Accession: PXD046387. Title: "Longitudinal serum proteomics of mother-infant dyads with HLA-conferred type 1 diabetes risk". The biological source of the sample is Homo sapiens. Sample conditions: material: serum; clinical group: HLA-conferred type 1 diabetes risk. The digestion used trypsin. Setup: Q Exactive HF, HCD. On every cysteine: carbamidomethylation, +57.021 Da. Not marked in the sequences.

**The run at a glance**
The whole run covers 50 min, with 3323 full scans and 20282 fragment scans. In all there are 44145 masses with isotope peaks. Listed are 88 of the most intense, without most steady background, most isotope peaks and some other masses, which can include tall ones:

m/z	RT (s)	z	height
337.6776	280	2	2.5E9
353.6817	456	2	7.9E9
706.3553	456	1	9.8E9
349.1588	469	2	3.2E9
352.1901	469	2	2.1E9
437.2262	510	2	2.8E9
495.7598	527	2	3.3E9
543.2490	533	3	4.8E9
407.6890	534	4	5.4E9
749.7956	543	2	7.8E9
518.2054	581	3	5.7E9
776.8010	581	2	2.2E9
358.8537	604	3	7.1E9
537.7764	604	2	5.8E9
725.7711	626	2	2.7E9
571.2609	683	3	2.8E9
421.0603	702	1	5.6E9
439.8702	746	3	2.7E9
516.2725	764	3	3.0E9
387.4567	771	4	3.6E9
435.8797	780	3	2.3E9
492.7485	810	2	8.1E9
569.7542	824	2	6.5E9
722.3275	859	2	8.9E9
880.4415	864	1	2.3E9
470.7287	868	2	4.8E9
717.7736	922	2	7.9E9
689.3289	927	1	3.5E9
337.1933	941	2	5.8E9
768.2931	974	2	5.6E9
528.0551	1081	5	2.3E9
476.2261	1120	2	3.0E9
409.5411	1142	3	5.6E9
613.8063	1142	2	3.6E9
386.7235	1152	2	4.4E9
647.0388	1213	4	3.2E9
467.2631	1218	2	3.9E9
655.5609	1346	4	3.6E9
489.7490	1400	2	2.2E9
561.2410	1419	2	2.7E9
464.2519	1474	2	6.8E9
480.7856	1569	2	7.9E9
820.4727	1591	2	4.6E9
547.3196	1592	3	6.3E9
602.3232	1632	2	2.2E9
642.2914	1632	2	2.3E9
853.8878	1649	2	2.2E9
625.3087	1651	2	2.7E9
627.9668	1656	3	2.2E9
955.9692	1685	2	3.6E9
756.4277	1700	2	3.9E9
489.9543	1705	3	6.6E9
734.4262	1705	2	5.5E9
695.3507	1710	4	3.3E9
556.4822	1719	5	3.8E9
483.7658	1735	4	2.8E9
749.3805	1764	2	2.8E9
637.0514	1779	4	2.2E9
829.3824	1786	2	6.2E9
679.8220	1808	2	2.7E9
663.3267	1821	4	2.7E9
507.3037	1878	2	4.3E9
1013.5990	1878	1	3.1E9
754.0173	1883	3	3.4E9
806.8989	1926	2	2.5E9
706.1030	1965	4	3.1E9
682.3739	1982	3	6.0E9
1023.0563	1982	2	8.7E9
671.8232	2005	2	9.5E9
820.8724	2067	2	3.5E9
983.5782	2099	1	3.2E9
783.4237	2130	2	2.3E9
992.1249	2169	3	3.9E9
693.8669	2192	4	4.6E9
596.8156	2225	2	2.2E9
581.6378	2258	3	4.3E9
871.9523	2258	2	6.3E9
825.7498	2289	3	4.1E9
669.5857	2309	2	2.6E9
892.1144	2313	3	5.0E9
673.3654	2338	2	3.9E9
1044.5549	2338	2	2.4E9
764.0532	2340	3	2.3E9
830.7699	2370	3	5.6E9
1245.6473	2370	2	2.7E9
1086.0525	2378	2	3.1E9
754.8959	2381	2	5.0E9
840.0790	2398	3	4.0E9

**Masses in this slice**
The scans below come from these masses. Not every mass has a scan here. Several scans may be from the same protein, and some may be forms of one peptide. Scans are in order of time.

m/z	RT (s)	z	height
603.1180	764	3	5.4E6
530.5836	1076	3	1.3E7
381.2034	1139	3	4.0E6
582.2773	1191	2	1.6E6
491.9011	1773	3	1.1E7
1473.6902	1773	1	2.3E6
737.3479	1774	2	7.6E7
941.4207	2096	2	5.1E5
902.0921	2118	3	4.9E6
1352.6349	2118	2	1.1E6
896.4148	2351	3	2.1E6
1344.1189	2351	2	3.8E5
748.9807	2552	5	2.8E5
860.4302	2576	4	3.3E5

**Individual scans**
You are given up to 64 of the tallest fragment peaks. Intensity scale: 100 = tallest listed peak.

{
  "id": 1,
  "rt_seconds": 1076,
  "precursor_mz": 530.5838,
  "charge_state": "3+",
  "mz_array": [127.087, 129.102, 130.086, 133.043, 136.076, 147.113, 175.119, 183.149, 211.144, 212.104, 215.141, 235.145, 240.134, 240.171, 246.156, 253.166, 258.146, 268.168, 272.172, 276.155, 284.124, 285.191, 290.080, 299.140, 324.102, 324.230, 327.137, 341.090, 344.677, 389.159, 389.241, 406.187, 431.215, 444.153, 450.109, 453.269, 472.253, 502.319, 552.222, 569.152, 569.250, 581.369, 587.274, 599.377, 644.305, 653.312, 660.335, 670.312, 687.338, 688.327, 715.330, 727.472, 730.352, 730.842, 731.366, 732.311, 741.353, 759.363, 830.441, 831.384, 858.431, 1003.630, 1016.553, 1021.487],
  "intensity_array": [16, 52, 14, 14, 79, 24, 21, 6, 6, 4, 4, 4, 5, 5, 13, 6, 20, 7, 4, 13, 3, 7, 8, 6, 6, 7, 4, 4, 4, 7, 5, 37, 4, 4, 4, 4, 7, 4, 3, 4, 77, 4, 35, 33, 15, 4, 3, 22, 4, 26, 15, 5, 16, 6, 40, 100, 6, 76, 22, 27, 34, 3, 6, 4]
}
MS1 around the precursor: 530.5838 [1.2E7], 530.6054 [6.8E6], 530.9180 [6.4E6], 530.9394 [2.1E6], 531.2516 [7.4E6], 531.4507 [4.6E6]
Plausible peptides: {"LRSDDTAVYYCAR": "99%"}
Source protein: Immunoglobulin heavy variable 1-2 (IGHV1-2, P23083) (or a close relative)
Marked peaks:
- y1, 175.119
- y2, 246.156
- y3, 406.187
- y4, 569.250
- y5, 732.311
- y6, 831.384
- b4, 472.253
- b5, 587.274
- b6, 688.327
- b7, 759.363
- b8, 858.431
- b9, 1021.487
- y3-NH3, 389.159
- y4-NH3, 552.222
- b2-NH3, 253.166
- b2-NH3^2+, 127.087
- b6-H2O, 670.312
- b7-H2O, 741.353
- a6, 660.335
- a7, 731.366
- a8, 830.441
- int. YY-CO, 299.140
- int. YC, 324.102
- int. YY, 327.137
- imm C(cam), 133.043
- imm Y, 136.076

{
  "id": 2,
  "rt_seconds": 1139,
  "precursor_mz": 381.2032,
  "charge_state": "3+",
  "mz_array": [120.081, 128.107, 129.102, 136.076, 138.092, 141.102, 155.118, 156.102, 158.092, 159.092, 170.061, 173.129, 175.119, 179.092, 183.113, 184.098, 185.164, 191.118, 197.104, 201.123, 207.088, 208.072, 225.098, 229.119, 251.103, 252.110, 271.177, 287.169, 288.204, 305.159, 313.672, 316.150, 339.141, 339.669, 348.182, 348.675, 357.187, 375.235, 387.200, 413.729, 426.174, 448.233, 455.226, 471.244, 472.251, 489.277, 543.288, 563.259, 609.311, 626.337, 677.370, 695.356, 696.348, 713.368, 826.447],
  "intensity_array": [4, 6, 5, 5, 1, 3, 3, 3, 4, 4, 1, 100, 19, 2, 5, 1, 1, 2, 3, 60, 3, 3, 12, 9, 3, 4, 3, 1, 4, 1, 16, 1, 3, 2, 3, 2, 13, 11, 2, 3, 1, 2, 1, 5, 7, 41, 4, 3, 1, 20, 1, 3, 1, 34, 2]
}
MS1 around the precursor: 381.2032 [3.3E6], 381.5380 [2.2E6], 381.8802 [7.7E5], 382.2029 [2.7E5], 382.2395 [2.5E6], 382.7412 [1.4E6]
Plausible peptides: {"SLDLSHNSLR": "99%"}
Source protein: Monocyte differentiation antigen CD14 (CD14, P08571)
Marked peaks:
- y1, 175.119
- y2, 288.204
- y3, 375.235
- y4, 489.277
- y5, 626.337
- y5^2+, 313.672
- y6, 713.368
- y6^2+, 357.187
- y7, 826.447
- y7^2+, 413.729
- y8^2+, 471.244
- b2, 201.123
- b3, 316.150
- y1-NH3, 158.092
- y2-NH3, 271.177
- y4-NH3, 472.251
- y5-NH3, 609.311
- y5-NH3^2+, 305.159
- y6-H2O, 695.356
- y6-NH3, 696.348
- y6-H2O^2+, 348.182
- y6-NH3^2+, 348.675
- b2-H2O, 183.113
- a2, 173.129
- int. SH-CO, 197.104
- int. SH-H2O, 207.088
- int. SH, 225.098
- int. LD, 229.119
- int. HN, 252.110
- int. SHN, 339.141
- int. SHNS, 426.174

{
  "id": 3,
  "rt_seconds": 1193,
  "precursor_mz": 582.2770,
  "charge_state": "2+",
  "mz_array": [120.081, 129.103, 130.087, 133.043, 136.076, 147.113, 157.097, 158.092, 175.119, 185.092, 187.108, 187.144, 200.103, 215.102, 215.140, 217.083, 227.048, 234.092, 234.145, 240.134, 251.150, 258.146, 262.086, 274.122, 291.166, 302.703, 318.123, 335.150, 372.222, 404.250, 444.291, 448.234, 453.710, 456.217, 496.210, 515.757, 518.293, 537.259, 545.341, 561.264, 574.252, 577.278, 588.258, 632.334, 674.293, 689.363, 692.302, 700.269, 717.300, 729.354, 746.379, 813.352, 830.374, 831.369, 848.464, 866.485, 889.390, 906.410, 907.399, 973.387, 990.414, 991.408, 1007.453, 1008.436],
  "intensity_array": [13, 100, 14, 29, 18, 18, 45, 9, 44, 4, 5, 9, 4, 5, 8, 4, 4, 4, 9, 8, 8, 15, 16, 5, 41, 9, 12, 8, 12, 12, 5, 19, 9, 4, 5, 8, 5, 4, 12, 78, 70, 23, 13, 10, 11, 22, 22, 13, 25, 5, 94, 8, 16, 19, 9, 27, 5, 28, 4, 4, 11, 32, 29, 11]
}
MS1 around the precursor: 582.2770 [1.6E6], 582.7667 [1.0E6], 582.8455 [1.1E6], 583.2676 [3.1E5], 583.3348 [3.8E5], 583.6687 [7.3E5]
Plausible peptides: {"(+43.01)-ITCGGNNIGSK": "90%"}
Source protein: Immunoglobulin lambda variable 3-21 (IGLV3-21, P80748) (or a close relative)
Marked peaks:
- y1, 147.113
- y2, 234.145
- y3, 291.166
- y4, 404.250
- y5, 518.293
- y6, 632.334
- y7, 689.363
- y8, 746.379
- y9, 906.410
- y9^2+, 453.710
- y10, 1007.453
- b1, 157.097
- b2, 258.146
- y1-NH3, 130.087
- y8-NH3, 729.354
- y9-NH3, 889.390
- b2-H2O, 240.134
- a1, 129.103
- int. TC-CO, 234.092
- int. TC, 262.086
- imm C(cam), 133.043

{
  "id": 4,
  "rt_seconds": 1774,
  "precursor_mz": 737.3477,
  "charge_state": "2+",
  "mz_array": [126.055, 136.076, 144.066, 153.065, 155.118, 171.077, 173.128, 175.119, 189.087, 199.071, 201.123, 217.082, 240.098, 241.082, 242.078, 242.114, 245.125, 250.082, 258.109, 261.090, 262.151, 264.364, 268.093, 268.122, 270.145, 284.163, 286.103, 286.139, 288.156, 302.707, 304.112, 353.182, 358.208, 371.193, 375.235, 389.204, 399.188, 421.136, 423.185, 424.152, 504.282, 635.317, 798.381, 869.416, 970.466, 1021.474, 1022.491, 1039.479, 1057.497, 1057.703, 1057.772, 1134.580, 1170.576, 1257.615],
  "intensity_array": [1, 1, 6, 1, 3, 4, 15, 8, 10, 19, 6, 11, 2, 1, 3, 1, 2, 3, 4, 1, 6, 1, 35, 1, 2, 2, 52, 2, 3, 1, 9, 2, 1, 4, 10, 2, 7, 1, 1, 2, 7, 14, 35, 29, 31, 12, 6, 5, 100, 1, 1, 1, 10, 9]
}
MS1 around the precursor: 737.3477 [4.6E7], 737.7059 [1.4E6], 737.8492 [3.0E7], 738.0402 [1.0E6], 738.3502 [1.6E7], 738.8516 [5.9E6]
Plausible peptides: {"DTSISTAYMELSR": "99%"}
Source protein: Immunoglobulin heavy variable 1-2 (IGHV1-2, P23083)
Marked peaks:
- y1, 175.119
- y2, 262.151
- y3, 375.235
- y4, 504.282
- y5, 635.317
- y6, 798.381
- y7, 869.416
- y8, 970.466
- y9, 1057.497
- y10, 1170.576
- y11, 1257.615
- b2, 217.082
- b3, 304.112
- y2-NH3, 245.125
- y3-NH3, 358.208
- y9-H2O, 1039.479
- b2-H2O, 199.071
- b3-H2O, 286.103
- b4-H2O, 399.188
- a2, 189.087
- int. SI-CO, 173.128
- int. SI, 201.123
- int. ME, 261.090
- int. SIS-H2O, 270.145
- int. SIS, 288.156
- int. TSIS, 389.204
- int. STAY, 423.185
- int. YME, 424.152
- imm Y, 136.076

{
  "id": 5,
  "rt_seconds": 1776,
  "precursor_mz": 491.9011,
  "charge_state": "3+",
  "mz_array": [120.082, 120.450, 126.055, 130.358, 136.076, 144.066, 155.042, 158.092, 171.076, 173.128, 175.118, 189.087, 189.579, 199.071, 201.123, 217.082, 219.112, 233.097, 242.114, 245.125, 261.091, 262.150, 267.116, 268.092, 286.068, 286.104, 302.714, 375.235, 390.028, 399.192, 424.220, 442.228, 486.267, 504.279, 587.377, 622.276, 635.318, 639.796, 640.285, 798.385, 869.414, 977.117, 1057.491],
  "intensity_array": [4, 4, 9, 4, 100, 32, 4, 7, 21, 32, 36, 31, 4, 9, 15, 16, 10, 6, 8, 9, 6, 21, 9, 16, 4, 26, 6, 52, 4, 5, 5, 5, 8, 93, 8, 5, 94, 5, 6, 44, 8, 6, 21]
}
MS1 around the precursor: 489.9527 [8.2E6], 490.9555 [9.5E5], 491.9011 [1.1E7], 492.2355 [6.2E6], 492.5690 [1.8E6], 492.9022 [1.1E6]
The same neutral mass as scan 4, at another charge and at about the same time. The peaks in common include that scan's y1, y2, y3, y4, y5, y6, y7 and y9.
Plausible peptides: {"DTSISTAYMELSR": "99%"}
Source protein: Immunoglobulin heavy variable 1-2 (IGHV1-2, P23083)
Marked peaks:
- y1, 175.118
- y2, 262.150
- y3, 375.235
- y4, 504.279
- y5, 635.318
- y6, 798.385
- y7, 869.414
- y9, 1057.491
- b2, 217.082
- y1-NH3, 158.092
- y2-NH3, 245.125
- y4-H2O, 486.267
- b2-H2O, 199.071
- b3-H2O, 286.104
- b4-H2O, 399.192
- a2, 189.087
- int. SI-CO, 173.128
- int. SI, 201.123
- int. ME-CO, 233.097
- int. ME, 261.091
- imm Y, 136.076

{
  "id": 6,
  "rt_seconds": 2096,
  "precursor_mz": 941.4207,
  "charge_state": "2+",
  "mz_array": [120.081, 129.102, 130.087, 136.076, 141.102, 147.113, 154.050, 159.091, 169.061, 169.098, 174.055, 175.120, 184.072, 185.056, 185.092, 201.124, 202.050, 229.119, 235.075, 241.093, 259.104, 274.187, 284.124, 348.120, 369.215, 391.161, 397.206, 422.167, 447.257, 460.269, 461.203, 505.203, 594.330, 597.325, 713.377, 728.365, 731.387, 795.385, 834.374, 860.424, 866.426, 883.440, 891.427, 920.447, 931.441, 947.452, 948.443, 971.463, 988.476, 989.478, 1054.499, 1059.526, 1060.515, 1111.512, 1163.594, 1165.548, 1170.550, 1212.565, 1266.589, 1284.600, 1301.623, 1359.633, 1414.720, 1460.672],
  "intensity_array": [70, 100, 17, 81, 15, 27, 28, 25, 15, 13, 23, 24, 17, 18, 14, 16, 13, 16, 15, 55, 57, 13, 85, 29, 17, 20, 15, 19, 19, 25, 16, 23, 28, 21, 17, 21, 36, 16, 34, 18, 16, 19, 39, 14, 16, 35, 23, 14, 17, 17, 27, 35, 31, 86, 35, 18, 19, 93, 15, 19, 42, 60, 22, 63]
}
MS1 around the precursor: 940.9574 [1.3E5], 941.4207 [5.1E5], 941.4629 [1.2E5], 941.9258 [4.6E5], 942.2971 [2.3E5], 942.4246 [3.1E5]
Plausible peptides: {"(+43.01)-ASGYTFTGYYMHWVR": "85%"}
Source protein: Immunoglobulin heavy variable 1-2 (IGHV1-2, P23083)
Marked peaks:
- y1, 175.120
- y2, 274.187
- y3, 460.269
- y4, 597.325
- y5, 728.365
- y6, 891.427
- y7, 1054.499
- y8, 1111.512
- y9, 1212.565
- y10, 1359.633
- y11, 1460.672
- b3, 259.104
- b4, 422.167
- b2-H2O, 184.072
- b3-H2O, 241.093
- b5-H2O, 505.203
- imm F, 120.081
- imm Y, 136.076
- imm W, 159.091

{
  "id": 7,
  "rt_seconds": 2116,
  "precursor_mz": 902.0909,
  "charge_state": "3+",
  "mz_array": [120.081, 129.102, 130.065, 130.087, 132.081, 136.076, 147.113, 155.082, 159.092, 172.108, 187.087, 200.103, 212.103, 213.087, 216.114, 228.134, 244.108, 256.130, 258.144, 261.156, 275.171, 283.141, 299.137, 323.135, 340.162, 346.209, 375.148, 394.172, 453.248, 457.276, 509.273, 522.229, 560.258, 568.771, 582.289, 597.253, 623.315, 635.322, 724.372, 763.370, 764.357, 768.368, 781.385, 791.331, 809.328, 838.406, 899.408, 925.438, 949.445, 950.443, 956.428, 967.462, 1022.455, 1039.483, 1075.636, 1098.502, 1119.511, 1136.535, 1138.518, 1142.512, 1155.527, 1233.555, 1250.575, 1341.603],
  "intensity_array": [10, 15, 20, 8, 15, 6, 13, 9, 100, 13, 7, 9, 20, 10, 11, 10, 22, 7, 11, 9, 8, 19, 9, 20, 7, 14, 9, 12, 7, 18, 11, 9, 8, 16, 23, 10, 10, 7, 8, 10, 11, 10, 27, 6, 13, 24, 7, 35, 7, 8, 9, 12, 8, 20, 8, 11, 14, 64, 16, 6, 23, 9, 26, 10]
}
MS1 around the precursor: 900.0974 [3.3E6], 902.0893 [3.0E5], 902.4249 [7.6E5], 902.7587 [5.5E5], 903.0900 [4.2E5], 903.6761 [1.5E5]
Plausible peptides: {"QAPGQGLEWMGWINPNSGGTNYAQK": "99%"}
Source protein: Immunoglobulin heavy variable 1-2 (IGHV1-2, P23083)
Marked peaks:
- y1, 147.113
- y2, 275.171
- y3, 346.209
- y4, 509.273
- y5, 623.315
- y8, 838.406
- y9, 925.438
- y10, 1039.483
- y11, 1136.535
- y11^2+, 568.771
- y12, 1250.575
- b2, 200.103
- b8, 781.385
- b9, 967.462
- b10, 1098.502
- b11, 1155.527
- b12, 1341.603
- y1-H2O, 129.102
- y1-NH3, 130.087
- y2-NH3, 258.144
- y10-NH3, 1022.455
- y11-NH3, 1119.511
- y11-NH3^2+, 560.258
- y12-NH3, 1233.555
- b6-NH3, 522.229
- b7-NH3, 635.322
- b8-H2O, 763.370
- b8-NH3, 764.357
- b9-H2O, 949.445
- b9-NH3, 950.443
- a2, 172.108
- int. PG, 155.082
- int. NP, 212.103
- int. GW-CO, 216.114
- int. IN, 228.134
- int. GW, 244.108
- int. PGQ, 283.141
- int. PNS, 299.137
- int. PGQG, 340.162
- int. WMG, 375.148
- int. PGQGL, 453.248
- int. PGQGLE, 582.289
- imm Y, 136.076
- imm W, 159.092

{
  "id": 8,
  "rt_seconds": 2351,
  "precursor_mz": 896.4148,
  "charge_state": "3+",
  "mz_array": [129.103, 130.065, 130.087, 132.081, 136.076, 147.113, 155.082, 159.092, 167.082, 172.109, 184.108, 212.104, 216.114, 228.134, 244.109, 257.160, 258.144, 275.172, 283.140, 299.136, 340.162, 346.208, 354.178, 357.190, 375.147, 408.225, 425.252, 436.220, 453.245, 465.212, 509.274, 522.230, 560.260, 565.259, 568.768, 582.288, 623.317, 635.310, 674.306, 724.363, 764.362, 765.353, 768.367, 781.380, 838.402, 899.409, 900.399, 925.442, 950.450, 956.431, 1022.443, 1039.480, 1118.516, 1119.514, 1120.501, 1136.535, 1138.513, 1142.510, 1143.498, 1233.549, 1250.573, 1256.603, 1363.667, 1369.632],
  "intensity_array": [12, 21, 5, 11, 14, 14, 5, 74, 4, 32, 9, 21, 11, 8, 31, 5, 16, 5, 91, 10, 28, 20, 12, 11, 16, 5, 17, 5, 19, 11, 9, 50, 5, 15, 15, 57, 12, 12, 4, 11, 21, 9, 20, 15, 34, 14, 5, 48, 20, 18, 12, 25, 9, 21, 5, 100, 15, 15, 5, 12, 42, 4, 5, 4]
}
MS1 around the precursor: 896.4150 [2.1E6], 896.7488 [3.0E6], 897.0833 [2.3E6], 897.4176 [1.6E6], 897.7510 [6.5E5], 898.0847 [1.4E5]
Relative to scan 7, the neutral mass is about 17.03 Da lighter. The peaks in common include scan 7's y4, y5, y8, y9, y10, y11, y11^2+ and y12. Moved by the same mass: scan 7's b8 to 764.362, b9 to 950.450, b11 to 1138.513.
Plausible peptides: {"(-17.03)-QAPGQGLEWMGWINPNSGGTNYAQK": "99%"}
Source protein: Immunoglobulin heavy variable 1-2 (IGHV1-2, P23083)
Marked peaks:
- y1, 147.113
- y2, 275.172
- y3, 346.208
- y4, 509.274
- y5, 623.317
- y6, 724.363
- y7, 781.380
- y8, 838.402
- y9, 925.442
- y10, 1039.480
- y11, 1136.535
- y11^2+, 568.768
- y12, 1250.573
- y13, 1363.667
- b5, 465.212
- b6, 522.230
- b7, 635.310
- b8, 764.362
- b9, 950.450
- b11, 1138.513
- y1-H2O, 129.103
- y1-NH3, 130.087
- y2-H2O, 257.160
- y2-NH3, 258.144
- y6-NH3^2+, 354.178
- y10-NH3, 1022.443
- y11-H2O, 1118.516
- y11-NH3, 1119.514
- y11-NH3^2+, 560.260
- y12-NH3, 1233.549
- b11-H2O, 1120.501
- a2, 155.082
- int. NP-CO, 184.108
- int. NP, 212.104
- int. GW-CO, 216.114
- int. IN, 228.134
- int. GW, 244.109
- int. PGQ, 283.140
- int. PNS, 299.136
- int. PGQG, 340.162
- int. GWI, 357.190
- int. WMG, 375.147
- int. PGQGL, 453.245
- int. PGQGLE, 582.288
- imm Y, 136.076
- imm W, 159.092

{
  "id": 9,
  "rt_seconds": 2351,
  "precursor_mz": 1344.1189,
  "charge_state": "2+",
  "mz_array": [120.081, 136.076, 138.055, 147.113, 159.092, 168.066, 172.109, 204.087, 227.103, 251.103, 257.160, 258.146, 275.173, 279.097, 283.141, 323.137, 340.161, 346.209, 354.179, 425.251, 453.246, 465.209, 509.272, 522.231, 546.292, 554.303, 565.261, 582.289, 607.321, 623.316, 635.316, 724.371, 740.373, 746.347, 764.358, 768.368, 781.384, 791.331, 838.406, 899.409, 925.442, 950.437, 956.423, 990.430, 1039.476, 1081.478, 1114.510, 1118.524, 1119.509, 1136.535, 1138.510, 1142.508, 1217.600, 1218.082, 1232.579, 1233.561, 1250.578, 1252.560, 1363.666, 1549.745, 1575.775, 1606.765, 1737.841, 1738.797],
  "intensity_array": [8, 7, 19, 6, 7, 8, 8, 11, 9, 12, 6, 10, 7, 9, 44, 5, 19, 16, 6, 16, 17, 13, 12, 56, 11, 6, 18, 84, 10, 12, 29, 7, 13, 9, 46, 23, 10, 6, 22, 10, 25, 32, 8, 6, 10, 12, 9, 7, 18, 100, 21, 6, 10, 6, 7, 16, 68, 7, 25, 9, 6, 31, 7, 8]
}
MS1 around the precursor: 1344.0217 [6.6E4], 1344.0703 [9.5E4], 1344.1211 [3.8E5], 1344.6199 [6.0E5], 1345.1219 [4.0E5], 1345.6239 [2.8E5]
The same neutral mass as scan 8, in a different charge state and at about the same time. Shared peaks include scan 8's y6, y7, y8, y9, y10, y11, y12 and y13.
Plausible peptides: {"(-17.03)-QAPGQGLEWMGWINPNSGGTNYAQK": "99%"}
Source protein: Immunoglobulin heavy variable 1-2 (IGHV1-2, P23083)
Marked peaks:
- y1, 147.113
- y2, 275.173
- y3, 346.209
- y4, 509.272
- y5, 623.316
- y6, 724.371
- y7, 781.384
- y8, 838.406
- y9, 925.442
- y10, 1039.476
- y11, 1136.535
- y12, 1250.578
- y13, 1363.666
- y14, 1549.745
- y15, 1606.765
- b5, 465.209
- b6, 522.231
- b7, 635.316
- b8, 764.358
- b9, 950.437
- b10, 1081.478
- b11, 1138.510
- y2-H2O, 257.160
- y2-NH3, 258.146
- y11-H2O, 1118.524
- y11-NH3, 1119.509
- y12-H2O, 1232.579
- y12-NH3, 1233.561
- b8-H2O, 746.347
- a7, 607.321
- int. PGQ, 283.141
- int. PGQG, 340.161
- int. APGQ, 354.179
- int. PGQGL, 453.246
- int. PGQGLE, 582.289
- imm Y, 136.076
- imm W, 159.092

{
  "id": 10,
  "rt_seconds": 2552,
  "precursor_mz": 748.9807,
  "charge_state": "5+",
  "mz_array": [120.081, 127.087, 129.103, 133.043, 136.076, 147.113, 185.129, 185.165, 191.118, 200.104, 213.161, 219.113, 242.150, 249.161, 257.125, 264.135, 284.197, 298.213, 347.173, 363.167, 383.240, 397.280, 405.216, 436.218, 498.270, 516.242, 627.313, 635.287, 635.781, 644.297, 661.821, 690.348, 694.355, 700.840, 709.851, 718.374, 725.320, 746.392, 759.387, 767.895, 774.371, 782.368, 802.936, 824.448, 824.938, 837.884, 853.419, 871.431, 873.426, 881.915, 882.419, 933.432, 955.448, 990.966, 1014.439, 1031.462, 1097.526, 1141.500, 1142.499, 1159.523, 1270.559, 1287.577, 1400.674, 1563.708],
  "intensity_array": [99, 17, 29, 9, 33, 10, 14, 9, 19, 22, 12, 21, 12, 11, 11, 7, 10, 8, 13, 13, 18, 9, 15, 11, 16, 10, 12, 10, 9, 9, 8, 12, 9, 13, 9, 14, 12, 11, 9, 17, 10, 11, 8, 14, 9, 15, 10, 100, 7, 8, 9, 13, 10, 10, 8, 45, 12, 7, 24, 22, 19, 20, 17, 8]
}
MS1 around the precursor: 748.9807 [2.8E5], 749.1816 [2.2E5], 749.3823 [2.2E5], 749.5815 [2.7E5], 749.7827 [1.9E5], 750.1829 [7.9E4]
Plausible peptides: none found

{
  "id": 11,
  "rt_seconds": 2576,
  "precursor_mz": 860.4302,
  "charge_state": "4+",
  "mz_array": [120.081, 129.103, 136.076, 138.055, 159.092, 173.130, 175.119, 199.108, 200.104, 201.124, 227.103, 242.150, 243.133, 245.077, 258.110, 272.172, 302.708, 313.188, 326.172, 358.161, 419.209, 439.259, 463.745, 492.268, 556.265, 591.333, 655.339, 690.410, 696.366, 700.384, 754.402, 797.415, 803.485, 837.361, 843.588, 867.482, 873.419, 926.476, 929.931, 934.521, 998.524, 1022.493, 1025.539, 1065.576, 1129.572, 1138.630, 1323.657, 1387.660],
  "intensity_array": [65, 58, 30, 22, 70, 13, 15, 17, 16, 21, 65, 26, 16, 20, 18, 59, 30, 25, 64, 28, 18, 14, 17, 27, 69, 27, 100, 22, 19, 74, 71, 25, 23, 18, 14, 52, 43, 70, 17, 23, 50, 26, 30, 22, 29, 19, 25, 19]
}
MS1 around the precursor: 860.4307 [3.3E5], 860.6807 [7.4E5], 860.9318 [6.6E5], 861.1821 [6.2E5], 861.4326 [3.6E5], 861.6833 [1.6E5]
Plausible peptides: {"VEKELTPEVLQEWLDELEEMMLVVHM(+15.99)PR": "99%"}
Source protein: Antithrombin-III (SERPINC1, P01008)
Marked peaks:
- y1, 175.119
- y2, 272.172
- y3, 419.209
- y4, 556.265
- y5, 655.339
- y6, 754.402
- y7, 867.482
- y8, 998.524
- y9, 1129.572
- y11, 1387.660
- y16^2+, 1022.493
- b6, 700.384
- b8, 926.476
- b8^2+, 463.745
- b9, 1025.539
- b10, 1138.630
- y4-CH4SO, 492.268
- y5-CH4SO, 591.333
- y7-CH4SO, 803.485
- y9-CH4SO, 1065.576
- y11-CH4SO, 1323.657
- a2, 201.124
- int. TP, 199.108
- int. PE, 227.103
- int. LQ, 242.150
- int. EL, 243.133
- int. DE, 245.077
- int. QE, 258.110
- int. PEV, 326.172
- int. LDE, 358.161
- imm W, 159.092

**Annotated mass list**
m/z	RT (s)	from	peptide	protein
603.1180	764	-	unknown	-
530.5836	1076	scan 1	LRSDDTAVYYCAR	IGHV1-2 (or a close relative)
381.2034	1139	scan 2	SLDLSHNSLR	CD14
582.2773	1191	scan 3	(+43.01)-ITCGGNNIGSK	IGLV3-21 (or a close relative)
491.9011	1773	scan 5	DTSISTAYMELSR	IGHV1-2
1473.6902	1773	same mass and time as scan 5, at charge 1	DTSISTAYMELSR	IGHV1-2
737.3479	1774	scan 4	DTSISTAYMELSR	IGHV1-2
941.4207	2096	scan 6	(+43.01)-ASGYTFTGYYMHWVR	IGHV1-2
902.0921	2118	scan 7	QAPGQGLEWMGWINPNSGGTNYAQK	IGHV1-2
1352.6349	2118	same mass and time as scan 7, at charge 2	QAPGQGLEWMGWINPNSGGTNYAQK	IGHV1-2
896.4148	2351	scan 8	(-17.03)-QAPGQGLEWMGWINPNSGGTNYAQK	IGHV1-2
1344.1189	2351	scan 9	(-17.03)-QAPGQGLEWMGWINPNSGGTNYAQK	IGHV1-2
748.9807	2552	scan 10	unknown	-
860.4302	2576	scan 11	VEKELTPEVLQEWLDELEEMMLVVHM(+15.99)PR	SERPINC1

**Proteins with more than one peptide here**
- Scans 1, 4, 5, 6, 7, 8 and 9: 4 peptides of Immunoglobulin heavy variable 1-2 (IGHV1-2, P23083). These scans cover residues 43-82 and 92-117 of its 117 residues. 1 of the peptides could also come from a close relative.